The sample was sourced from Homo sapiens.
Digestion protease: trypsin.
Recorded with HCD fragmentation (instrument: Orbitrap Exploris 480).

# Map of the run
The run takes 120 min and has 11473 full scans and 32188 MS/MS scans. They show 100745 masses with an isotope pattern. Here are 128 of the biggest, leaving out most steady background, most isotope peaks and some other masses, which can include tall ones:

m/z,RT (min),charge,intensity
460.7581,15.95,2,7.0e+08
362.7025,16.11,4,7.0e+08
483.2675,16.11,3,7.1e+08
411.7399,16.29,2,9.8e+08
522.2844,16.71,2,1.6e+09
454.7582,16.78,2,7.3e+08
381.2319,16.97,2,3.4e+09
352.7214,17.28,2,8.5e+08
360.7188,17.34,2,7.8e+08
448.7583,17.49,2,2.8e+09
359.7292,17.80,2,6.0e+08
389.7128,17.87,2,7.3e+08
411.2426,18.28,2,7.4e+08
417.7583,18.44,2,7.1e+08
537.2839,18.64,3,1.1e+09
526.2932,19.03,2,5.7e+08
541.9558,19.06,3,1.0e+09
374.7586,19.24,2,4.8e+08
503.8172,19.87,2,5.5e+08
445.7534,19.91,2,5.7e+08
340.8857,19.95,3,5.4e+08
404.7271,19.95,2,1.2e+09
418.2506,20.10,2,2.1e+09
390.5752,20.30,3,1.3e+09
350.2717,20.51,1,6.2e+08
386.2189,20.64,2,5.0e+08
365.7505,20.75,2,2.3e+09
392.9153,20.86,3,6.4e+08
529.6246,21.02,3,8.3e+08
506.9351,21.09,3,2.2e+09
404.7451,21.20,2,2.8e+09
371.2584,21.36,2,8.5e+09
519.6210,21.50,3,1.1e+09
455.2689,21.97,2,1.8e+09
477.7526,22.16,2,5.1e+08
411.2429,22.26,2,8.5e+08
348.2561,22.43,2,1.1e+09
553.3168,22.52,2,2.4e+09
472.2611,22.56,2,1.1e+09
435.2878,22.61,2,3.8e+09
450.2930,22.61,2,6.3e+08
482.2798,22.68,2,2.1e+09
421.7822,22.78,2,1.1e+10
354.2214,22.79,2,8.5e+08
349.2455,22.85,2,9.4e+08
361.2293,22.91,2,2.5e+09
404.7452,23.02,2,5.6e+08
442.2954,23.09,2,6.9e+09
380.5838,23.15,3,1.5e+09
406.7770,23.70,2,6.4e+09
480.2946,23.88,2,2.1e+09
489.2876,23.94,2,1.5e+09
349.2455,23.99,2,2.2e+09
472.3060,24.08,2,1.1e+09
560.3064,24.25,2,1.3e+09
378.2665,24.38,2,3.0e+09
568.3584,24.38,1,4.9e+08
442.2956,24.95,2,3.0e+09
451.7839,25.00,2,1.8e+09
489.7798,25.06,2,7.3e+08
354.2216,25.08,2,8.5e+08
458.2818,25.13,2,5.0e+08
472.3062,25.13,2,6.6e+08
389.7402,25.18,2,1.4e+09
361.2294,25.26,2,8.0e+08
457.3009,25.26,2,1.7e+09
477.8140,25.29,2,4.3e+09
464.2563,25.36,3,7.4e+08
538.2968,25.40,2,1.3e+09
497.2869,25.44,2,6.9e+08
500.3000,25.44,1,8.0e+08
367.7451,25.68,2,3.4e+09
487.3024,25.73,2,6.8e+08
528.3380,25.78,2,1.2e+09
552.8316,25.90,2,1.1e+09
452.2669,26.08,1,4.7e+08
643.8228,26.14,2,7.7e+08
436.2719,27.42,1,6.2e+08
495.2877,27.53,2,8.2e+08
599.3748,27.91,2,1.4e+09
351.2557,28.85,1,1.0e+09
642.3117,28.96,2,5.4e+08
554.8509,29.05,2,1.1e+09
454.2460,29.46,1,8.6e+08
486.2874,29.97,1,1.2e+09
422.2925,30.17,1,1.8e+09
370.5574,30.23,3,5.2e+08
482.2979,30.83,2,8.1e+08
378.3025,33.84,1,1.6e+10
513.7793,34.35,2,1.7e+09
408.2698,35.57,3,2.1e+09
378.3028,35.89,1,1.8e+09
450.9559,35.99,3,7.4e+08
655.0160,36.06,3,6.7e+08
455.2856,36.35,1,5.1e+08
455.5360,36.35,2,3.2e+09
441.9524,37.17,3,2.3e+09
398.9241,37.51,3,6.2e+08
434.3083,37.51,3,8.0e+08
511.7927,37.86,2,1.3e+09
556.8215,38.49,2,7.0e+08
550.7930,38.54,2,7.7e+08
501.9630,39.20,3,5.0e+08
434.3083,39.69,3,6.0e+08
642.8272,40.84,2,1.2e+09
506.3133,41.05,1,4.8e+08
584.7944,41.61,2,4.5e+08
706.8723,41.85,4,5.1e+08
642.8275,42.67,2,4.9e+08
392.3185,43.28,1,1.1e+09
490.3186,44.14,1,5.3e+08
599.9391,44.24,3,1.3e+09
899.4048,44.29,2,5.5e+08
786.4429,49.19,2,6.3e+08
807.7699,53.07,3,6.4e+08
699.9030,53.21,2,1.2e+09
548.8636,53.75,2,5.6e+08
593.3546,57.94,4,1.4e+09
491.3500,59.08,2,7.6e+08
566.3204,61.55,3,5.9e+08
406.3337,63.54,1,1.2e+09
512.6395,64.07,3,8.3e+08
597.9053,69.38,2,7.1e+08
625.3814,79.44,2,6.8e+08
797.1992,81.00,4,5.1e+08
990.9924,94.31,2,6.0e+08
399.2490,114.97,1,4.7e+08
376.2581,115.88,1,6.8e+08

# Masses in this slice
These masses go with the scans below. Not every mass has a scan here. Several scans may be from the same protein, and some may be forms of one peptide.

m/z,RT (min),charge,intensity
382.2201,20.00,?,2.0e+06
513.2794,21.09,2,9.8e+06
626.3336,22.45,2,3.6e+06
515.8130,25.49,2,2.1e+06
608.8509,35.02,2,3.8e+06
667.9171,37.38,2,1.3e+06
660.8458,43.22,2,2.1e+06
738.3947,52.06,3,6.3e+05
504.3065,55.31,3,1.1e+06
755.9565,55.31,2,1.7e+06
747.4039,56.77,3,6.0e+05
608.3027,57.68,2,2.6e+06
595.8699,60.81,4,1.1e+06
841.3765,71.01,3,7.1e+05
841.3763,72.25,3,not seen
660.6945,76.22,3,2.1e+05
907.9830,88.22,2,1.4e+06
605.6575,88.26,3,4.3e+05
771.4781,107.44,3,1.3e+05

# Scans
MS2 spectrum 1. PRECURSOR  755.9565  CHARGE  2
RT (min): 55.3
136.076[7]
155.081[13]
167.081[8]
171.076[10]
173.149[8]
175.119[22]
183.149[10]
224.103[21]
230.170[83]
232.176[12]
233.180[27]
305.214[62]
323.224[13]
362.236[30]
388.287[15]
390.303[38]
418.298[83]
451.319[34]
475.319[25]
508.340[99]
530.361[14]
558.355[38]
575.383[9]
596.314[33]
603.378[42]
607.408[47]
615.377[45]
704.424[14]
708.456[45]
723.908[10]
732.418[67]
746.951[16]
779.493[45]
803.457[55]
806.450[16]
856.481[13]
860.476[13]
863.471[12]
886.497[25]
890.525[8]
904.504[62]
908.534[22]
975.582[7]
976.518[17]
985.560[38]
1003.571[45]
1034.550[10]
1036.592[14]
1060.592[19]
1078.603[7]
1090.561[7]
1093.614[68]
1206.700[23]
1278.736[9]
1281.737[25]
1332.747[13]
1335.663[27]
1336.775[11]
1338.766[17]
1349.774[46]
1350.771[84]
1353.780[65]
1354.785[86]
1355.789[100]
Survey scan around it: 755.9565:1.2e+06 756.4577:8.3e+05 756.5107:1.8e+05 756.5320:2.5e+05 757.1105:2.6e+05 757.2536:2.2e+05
Top candidate: (+304.21)-LGQEATVGK(+304.21)
Probability correct: 99%
Lower-ranked matches: none
Protein: ATP-citrate synthase (ACLY, P53396)
Peak identities: cleaved tag = 305.21, a1 = 390.30, b1 = 418.30, y1 = 451.32, b2 = 475.32, y2 = 508.34, a3 = 575.38, b3 = 603.38, y3 = 607.41, a4 = 704.42, y4 = 708.46, b4 = 732.42, precursor-H2O++ = 746.95, y5 = 779.49, b5 = 803.46, b6-H2O = 886.50, y6-H2O = 890.53, b6 = 904.50, y6 = 908.53, a7 = 975.58, b7-H2O = 985.56, b7 = 1003.57, y7 = 1036.59, b8 = 1060.59, y8 = 1093.61

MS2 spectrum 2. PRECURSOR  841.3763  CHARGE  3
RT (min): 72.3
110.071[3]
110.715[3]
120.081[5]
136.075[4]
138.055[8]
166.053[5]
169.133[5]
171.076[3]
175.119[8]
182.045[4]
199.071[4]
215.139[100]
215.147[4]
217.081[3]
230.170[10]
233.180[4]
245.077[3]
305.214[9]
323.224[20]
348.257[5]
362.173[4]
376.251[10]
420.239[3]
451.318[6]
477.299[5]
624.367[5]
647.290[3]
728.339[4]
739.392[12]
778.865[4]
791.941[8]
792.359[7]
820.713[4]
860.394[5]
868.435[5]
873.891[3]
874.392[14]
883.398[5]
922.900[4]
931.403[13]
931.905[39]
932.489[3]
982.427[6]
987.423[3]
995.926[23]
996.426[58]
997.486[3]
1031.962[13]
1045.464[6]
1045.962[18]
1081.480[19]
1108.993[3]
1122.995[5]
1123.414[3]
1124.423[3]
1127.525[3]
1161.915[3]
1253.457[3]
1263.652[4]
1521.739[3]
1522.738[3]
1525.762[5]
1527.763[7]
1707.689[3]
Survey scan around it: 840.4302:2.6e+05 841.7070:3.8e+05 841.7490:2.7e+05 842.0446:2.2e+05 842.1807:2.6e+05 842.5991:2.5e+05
Top candidate: (+304.21)-ATFDEEEGRDEYDEVAM(+15.99)PV
Probability correct: 99%
Lower-ranked matches: none
Protein: Band 3 anion transport protein (SLC4A1, P02730)
Peak identities: F immonium = 120.08, Y immonium = 136.08, y2 = 215.14, cleaved tag = 305.21, a1 = 348.26, y3 = 362.17, b1 = 376.25, b2 = 477.30, b3 = 624.37, b4 = 739.39, b11++ = 792.36, b5 = 868.44, b12++ = 873.89, b13++ = 931.40, b14++ = 995.93, b6 = 997.49, b15++ = 1045.46

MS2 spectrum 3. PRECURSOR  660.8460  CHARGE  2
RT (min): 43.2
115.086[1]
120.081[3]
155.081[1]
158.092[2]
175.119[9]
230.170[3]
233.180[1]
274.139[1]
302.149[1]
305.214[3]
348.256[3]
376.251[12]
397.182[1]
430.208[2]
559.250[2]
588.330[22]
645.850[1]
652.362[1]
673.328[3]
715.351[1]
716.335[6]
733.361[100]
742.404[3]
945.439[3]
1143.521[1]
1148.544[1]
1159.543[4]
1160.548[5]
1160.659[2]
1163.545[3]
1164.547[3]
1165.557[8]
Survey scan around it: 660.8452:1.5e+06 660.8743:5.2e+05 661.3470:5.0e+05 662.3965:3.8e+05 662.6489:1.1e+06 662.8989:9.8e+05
Top candidate: (+304.21)-APDPGFQER
Probability correct: 98%
Lower-ranked matches: none
Protein: Dipeptidyl peptidase 2 (DPP7, Q9UHL4)
Peak identities: F immonium = 120.08, internal PG = 155.08, y1-NH3 = 158.09, y1 = 175.12, internal PGF = 302.15, cleaved tag = 305.21, a1 = 348.26, b1 = 376.25, internal PGFQ = 430.21, internal PGFQE = 559.25, b3 = 588.33, y6-H2O = 715.35, y6-NH3 = 716.34, y6 = 733.36, b5 = 742.40, y8 = 945.44

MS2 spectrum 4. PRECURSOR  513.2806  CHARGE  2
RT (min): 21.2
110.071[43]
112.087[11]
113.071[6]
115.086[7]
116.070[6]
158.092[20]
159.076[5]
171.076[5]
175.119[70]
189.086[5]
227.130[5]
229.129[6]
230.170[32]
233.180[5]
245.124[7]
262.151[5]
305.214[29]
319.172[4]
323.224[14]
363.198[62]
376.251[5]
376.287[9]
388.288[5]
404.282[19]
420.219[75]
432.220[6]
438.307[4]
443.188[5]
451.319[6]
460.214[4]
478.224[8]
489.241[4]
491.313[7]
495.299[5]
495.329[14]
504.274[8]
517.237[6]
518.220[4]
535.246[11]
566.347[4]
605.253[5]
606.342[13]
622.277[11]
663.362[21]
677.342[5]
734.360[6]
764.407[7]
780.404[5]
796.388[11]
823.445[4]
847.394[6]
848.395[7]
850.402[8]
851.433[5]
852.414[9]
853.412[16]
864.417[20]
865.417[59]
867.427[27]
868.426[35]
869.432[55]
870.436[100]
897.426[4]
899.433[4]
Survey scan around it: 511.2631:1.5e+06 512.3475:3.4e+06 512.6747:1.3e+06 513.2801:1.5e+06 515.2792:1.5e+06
Top candidate: (+304.21)-VSN(+0.98)SSAR
Probability correct: 99%
Lower-ranked matches: none
Protein: Band 3 anion transport protein (SLC4A1, P02730)
Peak identities: R-NH3 immonium = 112.09, y1-NH3 = 158.09, y1 = 175.12, y2-NH3 = 229.13, cleaved tag = 305.21, a1 = 376.29, b1 = 404.28, y4 = 420.22, b2 = 491.31, precursor-H2O++ = 504.27, y5-H2O = 517.24, y5-NH3 = 518.22, y5 = 535.25, y6-NH3 = 605.25, b3 = 606.34, y6 = 622.28, b5 = 780.40

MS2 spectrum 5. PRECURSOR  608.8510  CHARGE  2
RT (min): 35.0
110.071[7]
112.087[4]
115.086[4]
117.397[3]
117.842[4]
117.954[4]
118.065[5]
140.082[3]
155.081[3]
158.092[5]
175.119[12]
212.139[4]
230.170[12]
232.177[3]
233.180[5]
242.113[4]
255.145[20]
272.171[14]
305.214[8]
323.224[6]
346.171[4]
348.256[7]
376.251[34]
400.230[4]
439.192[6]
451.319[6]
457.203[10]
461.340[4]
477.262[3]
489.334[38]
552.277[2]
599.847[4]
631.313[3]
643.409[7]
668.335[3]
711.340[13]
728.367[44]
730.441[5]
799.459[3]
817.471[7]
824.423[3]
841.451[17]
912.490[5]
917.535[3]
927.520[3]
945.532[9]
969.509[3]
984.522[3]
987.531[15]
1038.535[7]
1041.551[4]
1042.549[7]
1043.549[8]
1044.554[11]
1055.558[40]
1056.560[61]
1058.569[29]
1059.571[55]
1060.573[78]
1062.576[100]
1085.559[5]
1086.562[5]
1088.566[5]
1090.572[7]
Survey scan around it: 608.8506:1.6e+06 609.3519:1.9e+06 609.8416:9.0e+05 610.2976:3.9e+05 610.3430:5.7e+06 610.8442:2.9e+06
Top candidate: (+304.21)-ALPGSSQPR
Probability correct: 99%
Lower-ranked matches: none
Protein: LIM domain-binding protein 3 (LDB3, O75112)
Peak identities: R-NH3 immonium = 112.09, y1-NH3 = 158.09, y1 = 175.12, internal PGS = 242.11, y2-NH3 = 255.15, y2 = 272.17, cleaved tag = 305.21, a1 = 348.26, b1 = 376.25, y3 = 400.23, internal PGSSQ = 457.20, a2 = 461.34, b2 = 489.33, precursor-H2O++ = 599.85, y6 = 631.31, b4 = 643.41, y7-NH3 = 711.34, y7 = 728.37, b5 = 730.44, b6-H2O = 799.46, b6 = 817.47, y8-NH3 = 824.42, y8 = 841.45, a7 = 917.54, b7-H2O = 927.52, b7 = 945.53

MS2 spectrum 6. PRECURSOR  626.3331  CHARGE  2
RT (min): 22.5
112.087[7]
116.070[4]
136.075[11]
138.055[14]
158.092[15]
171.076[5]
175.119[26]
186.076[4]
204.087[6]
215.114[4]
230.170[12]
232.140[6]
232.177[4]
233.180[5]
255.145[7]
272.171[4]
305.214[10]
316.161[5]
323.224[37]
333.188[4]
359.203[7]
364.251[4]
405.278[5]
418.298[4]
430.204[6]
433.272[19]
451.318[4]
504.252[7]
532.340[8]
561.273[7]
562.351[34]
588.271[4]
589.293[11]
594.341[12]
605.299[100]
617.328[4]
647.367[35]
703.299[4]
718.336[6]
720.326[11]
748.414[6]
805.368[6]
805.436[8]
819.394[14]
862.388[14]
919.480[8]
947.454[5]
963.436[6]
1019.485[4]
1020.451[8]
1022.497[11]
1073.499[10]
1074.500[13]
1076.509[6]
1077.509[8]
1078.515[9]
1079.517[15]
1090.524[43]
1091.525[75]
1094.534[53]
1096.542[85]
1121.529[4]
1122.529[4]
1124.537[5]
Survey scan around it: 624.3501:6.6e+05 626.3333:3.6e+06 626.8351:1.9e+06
Top candidate: (+304.21)-QVDTGNTGR
Probability correct: 99%
Lower-ranked matches: none
Protein: Epidermal growth factor receptor substrate 15 (EPS15, P42566)
Peak identities: R-NH3 immonium = 112.09, y1-NH3 = 158.09, y1 = 175.12, y2-NH3 = 215.11, y2 = 232.14, cleaved tag = 305.21, y3-NH3 = 316.16, y3 = 333.19, a1 = 405.28, y4-NH3 = 430.20, b1 = 433.27, y5 = 504.25, b2 = 532.34, y6-NH3 = 588.27, y6 = 605.30, precursor-H2O++ = 617.33, b3 = 647.37, y7-NH3 = 703.30, y7 = 720.33, b4 = 748.41, b5 = 805.44, y8 = 819.39, b6 = 919.48

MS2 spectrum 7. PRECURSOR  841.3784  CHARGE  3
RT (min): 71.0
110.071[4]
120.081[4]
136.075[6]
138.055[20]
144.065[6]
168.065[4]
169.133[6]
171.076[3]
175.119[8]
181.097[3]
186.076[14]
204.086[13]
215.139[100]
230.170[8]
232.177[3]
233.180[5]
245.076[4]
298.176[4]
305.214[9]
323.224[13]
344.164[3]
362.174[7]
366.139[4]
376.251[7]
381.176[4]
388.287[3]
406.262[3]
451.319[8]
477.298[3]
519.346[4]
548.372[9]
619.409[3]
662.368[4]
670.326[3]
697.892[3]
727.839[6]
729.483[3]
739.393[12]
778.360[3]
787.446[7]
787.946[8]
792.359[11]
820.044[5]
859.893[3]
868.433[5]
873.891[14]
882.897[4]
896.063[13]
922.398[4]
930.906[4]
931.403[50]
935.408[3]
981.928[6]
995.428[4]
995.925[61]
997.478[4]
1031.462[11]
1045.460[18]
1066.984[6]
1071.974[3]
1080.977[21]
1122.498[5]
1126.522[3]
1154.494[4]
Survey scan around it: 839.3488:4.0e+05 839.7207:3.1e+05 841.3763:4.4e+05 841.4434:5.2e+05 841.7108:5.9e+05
The same precursor as scan 2. Shared peaks include that scan's b6, b11++, b12++, b13++, b14++, b15++, y2 and y3.
Top candidate: (+304.21)-ATFDEEEGRDEYDEVAM(+15.99)PV
Probability correct: 99%
Lower-ranked matches: none
Protein: Band 3 anion transport protein (SLC4A1, P02730)
Peak identities: F immonium = 120.08, Y immonium = 136.08, y2 = 215.14, internal DE = 245.08, y3-CH4SO = 298.18, cleaved tag = 305.21, y3-H2O = 344.16, y3 = 362.17, b1 = 376.25, b2 = 477.30, b9++ = 670.33, b10++ = 727.84, b4 = 739.39, b11++ = 792.36, precursor-CH4SO+++ = 820.04, b5 = 868.43, b12++ = 873.89, b13-H2O++ = 922.40, b13++ = 931.40, b14++ = 995.93, b6 = 997.48, b15++ = 1045.46, b16-H2O++ = 1071.97, b16++ = 1080.98, b7 = 1126.52, b17++ = 1154.49

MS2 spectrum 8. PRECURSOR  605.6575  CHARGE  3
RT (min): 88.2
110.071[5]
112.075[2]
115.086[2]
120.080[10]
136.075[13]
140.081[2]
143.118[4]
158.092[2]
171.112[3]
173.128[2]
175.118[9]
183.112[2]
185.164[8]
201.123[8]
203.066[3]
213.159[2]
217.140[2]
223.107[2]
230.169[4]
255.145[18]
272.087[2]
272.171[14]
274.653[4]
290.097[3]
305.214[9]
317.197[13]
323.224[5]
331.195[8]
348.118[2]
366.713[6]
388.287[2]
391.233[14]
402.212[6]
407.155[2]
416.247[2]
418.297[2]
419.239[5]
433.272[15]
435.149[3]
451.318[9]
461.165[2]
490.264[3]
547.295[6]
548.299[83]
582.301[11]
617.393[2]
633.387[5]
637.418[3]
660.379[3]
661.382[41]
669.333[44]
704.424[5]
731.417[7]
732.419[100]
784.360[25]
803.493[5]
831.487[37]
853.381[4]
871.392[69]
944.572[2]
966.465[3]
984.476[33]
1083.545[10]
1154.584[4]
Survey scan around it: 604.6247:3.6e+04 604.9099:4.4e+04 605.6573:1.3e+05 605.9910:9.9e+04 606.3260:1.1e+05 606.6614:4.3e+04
Top candidate: (+304.21)-QDIAVISDSYFPR
Probability correct: 99%
Lower-ranked matches: none
Protein: Laminin subunit gamma-1 (LAMC1, P11047)
Peak identities: F immonium = 120.08, Y immonium = 136.08, internal AV-CO = 143.12, y1-NH3 = 158.09, internal AV = 171.11, internal IS-CO = 173.13, y1 = 175.12, internal IS-H2O = 183.11, internal VI-CO = 185.16, internal IS = 201.12, internal SD = 203.07, internal VI = 213.16, y2-NH3 = 255.15, internal SDS-H2O = 272.09, y2 = 272.17, internal SDS = 290.10, cleaved tag = 305.21, y3-NH3 = 402.21, y3 = 419.24, b1 = 433.27, b2 = 548.30, y4 = 582.30, a3 = 633.39, b3 = 661.38, y5 = 669.33, a4 = 704.42, b4 = 732.42, y6 = 784.36, a5 = 803.49, b5 = 831.49, y7-H2O = 853.38, y7 = 871.39, b6 = 944.57, y8-H2O = 966.47, y8 = 984.48, y9 = 1083.55, y10 = 1154.58

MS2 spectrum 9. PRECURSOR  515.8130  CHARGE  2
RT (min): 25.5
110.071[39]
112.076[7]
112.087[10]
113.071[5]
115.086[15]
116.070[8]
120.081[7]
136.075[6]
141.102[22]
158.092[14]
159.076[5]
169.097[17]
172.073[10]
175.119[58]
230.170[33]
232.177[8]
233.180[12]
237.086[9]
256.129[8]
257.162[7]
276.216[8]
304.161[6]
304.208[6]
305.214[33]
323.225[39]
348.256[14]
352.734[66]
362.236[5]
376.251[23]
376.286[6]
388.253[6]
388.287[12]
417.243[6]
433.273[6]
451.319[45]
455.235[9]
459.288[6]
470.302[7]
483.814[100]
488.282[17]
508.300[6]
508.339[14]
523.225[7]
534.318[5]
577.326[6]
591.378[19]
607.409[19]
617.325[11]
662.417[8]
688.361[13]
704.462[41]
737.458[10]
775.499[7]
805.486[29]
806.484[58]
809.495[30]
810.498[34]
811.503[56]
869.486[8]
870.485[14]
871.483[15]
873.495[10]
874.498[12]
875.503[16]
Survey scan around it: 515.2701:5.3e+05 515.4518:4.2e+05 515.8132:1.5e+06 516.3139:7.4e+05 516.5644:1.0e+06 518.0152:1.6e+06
Top candidate: APSAPVGK(+304.21)
Probability correct: 99%
Lower-ranked matches: none
Protein: Prostacyclin receptor (PTGIR, P43119)
Peak identities: a2 = 141.10, b2 = 169.10, b3 = 256.13, cleaved tag = 305.21, y4++ = 352.73, y5++ = 388.25, y1 = 451.32, y2 = 508.34, y3 = 607.41, y4 = 704.46, y5 = 775.50

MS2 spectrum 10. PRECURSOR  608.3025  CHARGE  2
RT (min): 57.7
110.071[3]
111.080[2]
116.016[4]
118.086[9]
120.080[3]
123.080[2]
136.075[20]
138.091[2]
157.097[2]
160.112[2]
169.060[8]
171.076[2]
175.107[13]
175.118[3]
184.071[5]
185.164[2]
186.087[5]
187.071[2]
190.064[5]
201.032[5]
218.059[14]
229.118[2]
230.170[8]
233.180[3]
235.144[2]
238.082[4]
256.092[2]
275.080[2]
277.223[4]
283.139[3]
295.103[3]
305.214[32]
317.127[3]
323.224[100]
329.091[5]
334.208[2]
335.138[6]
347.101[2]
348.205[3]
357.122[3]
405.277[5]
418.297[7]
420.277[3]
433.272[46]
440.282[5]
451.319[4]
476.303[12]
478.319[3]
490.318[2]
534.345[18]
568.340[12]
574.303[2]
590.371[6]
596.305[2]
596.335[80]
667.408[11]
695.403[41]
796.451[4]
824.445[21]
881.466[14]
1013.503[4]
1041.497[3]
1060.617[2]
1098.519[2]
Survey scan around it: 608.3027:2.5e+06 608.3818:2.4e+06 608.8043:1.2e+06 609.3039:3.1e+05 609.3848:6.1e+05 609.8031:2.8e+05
Top candidate: (+304.21)-QYVQ(+0.98)GC(+57.02)GV
Probability correct: 99%
Lower-ranked matches: none
Protein: Lysozyme C (LYZ, P61626)
Peak identities: y1 = 118.09, Y immonium = 136.08, y2-H2O = 157.10, y2 = 175.11, internal Q(+0.98)G = 187.07, internal GC(+57.02)-CO = 190.06, internal GC(+57.02) = 218.06, internal VQ(+0.98) = 229.12, internal GC(+57.02)G = 275.08, cleaved tag = 305.21, y3-H2O = 317.13, y3 = 335.14, internal Q(+0.98)GC(+57.02) = 347.10, a1 = 405.28, b1 = 433.27, a2 = 568.34, b2 = 596.34, a3 = 667.41, b3 = 695.40, a4 = 796.45, b4 = 824.45, b5 = 881.47, a6 = 1013.50, b6 = 1041.50, b7 = 1098.52

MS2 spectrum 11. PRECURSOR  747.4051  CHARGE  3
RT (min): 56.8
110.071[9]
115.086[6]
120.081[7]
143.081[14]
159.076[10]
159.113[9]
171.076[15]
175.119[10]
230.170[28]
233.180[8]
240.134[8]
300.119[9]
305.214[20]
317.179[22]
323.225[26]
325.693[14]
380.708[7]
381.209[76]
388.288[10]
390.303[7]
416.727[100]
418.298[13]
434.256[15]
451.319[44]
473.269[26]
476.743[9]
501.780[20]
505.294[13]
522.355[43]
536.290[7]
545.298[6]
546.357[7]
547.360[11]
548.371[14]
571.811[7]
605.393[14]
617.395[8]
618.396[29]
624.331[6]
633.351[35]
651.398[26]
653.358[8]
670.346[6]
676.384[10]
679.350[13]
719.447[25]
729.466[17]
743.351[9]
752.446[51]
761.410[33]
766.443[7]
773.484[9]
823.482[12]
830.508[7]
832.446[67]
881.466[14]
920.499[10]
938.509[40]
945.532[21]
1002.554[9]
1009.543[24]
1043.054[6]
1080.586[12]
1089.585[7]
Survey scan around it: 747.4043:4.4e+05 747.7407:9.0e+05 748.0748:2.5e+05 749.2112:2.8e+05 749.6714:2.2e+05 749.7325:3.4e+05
Top candidate: (+304.21)-EAQQALGSAAADATEAK(+304.21)
Probability correct: 99%
Lower-ranked matches: none
Protein: Laminin subunit gamma-1 (LAMC1, P11047)
Peak identities: cleaved tag = 305.21, b1 = 434.26, y1 = 451.32, b2 = 505.29, y2 = 522.36, b3 = 633.35, y3 = 651.40, y4 = 752.45, b4 = 761.41, y5 = 823.48, b5 = 832.45, y6-H2O = 920.50, y6 = 938.51, b6 = 945.53, b7 = 1002.55, y7 = 1009.54, y8 = 1080.59, b8 = 1089.59

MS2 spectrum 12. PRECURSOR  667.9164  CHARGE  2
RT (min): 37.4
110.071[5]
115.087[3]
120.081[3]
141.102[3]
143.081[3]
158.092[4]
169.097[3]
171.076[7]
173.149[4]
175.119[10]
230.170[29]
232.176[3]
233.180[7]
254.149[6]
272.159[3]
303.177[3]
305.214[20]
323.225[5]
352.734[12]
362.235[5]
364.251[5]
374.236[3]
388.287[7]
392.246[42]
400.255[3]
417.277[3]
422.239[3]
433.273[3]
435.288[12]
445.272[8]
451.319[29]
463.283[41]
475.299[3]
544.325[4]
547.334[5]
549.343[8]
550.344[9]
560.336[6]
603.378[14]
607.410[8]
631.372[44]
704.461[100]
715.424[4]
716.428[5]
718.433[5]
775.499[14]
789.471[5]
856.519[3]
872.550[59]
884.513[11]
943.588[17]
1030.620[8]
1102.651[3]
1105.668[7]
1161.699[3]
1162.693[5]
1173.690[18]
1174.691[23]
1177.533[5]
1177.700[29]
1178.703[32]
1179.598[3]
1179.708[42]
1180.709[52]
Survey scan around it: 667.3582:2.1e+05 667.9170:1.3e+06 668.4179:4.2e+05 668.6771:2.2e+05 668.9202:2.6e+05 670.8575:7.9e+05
Top candidate: (+304.21)-ASPAPVGK(+304.21)
Probability correct: 75%
Lower-ranked matches: another sequence or form - 25%
Peak identities: internal PA-CO = 141.10, internal PA = 169.10, internal PVG = 254.15, cleaved tag = 305.21, y4++ = 352.73, internal PAPVG = 422.24, a2 = 435.29, b2-H2O = 445.27, y1 = 451.32, b2 = 463.28, b3 = 560.34, a4 = 603.38, y3 = 607.41, b4 = 631.37, y4 = 704.46, y5 = 775.50, a7 = 856.52, y6 = 872.55, b7 = 884.51

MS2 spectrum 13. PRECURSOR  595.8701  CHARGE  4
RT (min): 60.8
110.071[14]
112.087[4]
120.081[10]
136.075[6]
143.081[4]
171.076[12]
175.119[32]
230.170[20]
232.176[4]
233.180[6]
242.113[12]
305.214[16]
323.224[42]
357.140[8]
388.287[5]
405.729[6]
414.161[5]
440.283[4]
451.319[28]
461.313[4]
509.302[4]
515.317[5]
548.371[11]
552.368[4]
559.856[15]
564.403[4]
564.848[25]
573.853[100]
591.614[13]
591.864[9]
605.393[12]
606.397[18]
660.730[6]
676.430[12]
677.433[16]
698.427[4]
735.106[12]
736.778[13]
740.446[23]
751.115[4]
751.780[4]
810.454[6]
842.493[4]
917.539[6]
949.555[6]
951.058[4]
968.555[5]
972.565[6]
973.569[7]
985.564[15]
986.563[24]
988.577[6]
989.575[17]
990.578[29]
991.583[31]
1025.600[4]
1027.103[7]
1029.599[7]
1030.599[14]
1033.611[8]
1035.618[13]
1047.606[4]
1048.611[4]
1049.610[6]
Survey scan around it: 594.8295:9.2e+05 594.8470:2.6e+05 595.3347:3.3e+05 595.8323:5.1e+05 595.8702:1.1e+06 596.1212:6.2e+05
Top candidate: unassigned

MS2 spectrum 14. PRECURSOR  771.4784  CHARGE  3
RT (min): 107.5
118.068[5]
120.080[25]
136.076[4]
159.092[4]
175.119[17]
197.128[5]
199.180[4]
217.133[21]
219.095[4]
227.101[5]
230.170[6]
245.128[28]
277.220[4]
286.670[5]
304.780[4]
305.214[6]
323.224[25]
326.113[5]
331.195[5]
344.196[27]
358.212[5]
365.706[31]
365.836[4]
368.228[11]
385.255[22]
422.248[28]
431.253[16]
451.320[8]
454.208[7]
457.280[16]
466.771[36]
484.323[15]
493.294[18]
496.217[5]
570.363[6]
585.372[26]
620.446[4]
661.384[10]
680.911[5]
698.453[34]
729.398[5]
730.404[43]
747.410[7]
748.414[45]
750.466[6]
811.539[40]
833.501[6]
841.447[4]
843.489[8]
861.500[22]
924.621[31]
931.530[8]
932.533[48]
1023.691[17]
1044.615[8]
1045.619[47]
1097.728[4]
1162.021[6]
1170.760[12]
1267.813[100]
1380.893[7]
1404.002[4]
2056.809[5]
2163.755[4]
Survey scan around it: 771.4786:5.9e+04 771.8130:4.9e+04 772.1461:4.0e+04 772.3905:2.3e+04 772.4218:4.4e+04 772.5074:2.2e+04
Top candidate: (+304.21)-STPASLALPFVLILTVPLR
Probability correct: 99%
Lower-ranked matches: none
Protein: Band 3 anion transport protein (SLC4A1, P02730)
Peak identities: F immonium = 120.08, y1 = 175.12, internal VP = 197.13, internal PF-CO = 217.13, internal PF = 245.13, cleaved tag = 305.21, internal PFV = 344.20, internal LPF = 358.21, y3-NH3 = 368.23, y3 = 385.26, internal LPFV = 457.28, y4 = 484.32, b2 = 493.29, internal PFVLI = 570.36, y5 = 585.37, b4 = 661.38, y6 = 698.45, b5-H2O = 730.40, b5 = 748.41, y7 = 811.54, a6 = 833.50, b6-H2O = 843.49, b6 = 861.50, y8 = 924.62, b7 = 932.53, y9 = 1023.69, b8 = 1045.62, y10 = 1170.76, y11 = 1267.81, y12 = 1380.89

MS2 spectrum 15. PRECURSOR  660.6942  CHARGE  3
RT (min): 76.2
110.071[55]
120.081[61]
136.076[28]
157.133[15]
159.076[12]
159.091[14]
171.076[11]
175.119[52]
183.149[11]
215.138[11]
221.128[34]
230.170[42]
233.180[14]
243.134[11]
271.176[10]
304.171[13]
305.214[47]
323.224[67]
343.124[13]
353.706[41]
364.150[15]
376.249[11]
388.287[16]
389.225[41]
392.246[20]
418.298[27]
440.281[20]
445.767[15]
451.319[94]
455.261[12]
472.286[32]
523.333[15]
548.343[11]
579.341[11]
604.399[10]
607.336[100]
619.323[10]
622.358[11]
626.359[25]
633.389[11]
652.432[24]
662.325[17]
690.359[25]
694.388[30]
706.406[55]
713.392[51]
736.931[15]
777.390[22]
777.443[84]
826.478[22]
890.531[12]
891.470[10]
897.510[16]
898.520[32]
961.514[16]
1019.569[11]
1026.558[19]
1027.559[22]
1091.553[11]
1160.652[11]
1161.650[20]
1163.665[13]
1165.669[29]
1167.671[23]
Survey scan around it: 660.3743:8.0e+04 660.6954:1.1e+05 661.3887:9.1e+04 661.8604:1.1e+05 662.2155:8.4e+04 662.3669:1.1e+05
Top candidate: (+304.21)-SSQVAIEALSAM(+15.99)PTVR
Probability correct: 99%
Lower-ranked matches: none
Protein: Antigen peptide transporter 1 (TAP1, Q03518)
Peak identities: y1 = 175.12, cleaved tag = 305.21, b1 = 392.25, y4-NH3 = 455.26, y4 = 472.29, a3 = 579.34, b3 = 607.34, y5 = 619.32, y6-CH4SO = 626.36, y6 = 690.36, b4 = 706.41, y7-CH4SO = 713.39, y7 = 777.39, b5 = 777.44, y8-CH4SO = 826.48, b6 = 890.53, y9-CH4SO = 897.51, y9 = 961.51, b7 = 1019.57, y10-CH4SO = 1026.56, y10-CH4SO M+1 = 1027.56

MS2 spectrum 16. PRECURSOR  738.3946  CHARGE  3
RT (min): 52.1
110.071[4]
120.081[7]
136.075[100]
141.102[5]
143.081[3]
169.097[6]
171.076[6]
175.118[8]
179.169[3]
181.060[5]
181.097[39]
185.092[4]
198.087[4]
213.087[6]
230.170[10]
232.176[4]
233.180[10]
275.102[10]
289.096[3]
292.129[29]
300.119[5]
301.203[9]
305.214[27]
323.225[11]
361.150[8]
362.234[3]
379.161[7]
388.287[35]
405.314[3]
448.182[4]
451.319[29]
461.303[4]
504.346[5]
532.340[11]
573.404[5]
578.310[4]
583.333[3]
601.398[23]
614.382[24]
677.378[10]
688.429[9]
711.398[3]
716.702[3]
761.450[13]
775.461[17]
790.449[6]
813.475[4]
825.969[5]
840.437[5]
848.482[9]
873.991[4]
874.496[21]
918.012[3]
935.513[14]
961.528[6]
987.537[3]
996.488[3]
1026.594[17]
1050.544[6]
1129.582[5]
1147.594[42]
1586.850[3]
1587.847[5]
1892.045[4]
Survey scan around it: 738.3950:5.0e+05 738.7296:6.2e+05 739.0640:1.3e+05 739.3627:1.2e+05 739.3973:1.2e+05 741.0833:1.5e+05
Top candidate: YQSSPAK(+304.21)PDSSFYK(+304.21)
Probability correct: 99%
Lower-ranked matches: none
Protein: Band 3 anion transport protein (SLC4A1, P02730)
Peak identities: F immonium = 120.08, Y immonium = 136.08, internal PA-CO = 141.10, internal PA = 169.10, internal SP = 185.09, internal PD = 213.09, b2-NH3 = 275.10, b2 = 292.13, internal PDS = 300.12, cleaved tag = 305.21, b3-H2O = 361.15, b3 = 379.16, b4-H2O = 448.18, y1 = 451.32, internal AK(+304.21) = 504.35, internal PAK(+304.21) = 601.40, y2 = 614.38, internal SPAK(+304.21) = 688.43, y3 = 761.45, y8++ = 790.45, internal PAK(+304.21)PD = 813.48, y9++ = 825.97, y4 = 848.48, y10++ = 874.50, y11++ = 918.01, y5 = 935.51, y12++ = 961.53, y6 = 1050.54, y7-H2O = 1129.58, y7 = 1147.59

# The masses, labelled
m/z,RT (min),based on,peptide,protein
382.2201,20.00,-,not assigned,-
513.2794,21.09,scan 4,(+304.21)-VSN(+0.98)SSAR,SLC4A1
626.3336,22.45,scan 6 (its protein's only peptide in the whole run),(+304.21)-QVDTGNTGR,EPS15 (rests on one peptide)
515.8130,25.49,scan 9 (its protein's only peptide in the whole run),APSAPVGK(+304.21),PTGIR (rests on one peptide)
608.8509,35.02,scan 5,(+304.21)-ALPGSSQPR,LDB3
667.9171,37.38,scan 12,(+304.21)-ASPAPVGK(+304.21) (uncertain),-
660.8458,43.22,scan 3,(+304.21)-APDPGFQER,DPP7
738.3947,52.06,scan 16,YQSSPAK(+304.21)PDSSFYK(+304.21),SLC4A1
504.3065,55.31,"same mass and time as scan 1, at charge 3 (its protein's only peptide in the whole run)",(+304.21)-LGQEATVGK(+304.21),ACLY (rests on one peptide)
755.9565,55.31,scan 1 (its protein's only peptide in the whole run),(+304.21)-LGQEATVGK(+304.21),ACLY (rests on one peptide)
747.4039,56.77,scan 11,(+304.21)-EAQQALGSAAADATEAK(+304.21),LAMC1
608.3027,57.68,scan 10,(+304.21)-QYVQ(+0.98)GC(+57.02)GV,LYZ
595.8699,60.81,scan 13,not assigned,-
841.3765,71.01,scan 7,(+304.21)-ATFDEEEGRDEYDEVAM(+15.99)PV,SLC4A1
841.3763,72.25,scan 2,(+304.21)-ATFDEEEGRDEYDEVAM(+15.99)PV,SLC4A1
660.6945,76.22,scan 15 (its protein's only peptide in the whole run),(+304.21)-SSQVAIEALSAM(+15.99)PTVR,TAP1 (rests on one peptide)
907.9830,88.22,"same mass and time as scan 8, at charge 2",(+304.21)-QDIAVISDSYFPR,LAMC1
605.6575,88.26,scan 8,(+304.21)-QDIAVISDSYFPR,LAMC1
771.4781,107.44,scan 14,(+304.21)-STPASLALPFVLILTVPLR,SLC4A1

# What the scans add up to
- Scans 2, 4, 7, 14 and 16: 4 peptides of Band 3 anion transport protein (SLC4A1, P02730). These scans cover residues 347-360, 640-646, 852-870 and 893-911 of its 911 residues.
- Scans 8 and 11: 2 peptides of Laminin subunit gamma-1 (LAMC1, P11047). These scans cover residues 545-557 and 1407-1423 of its 1609 residues.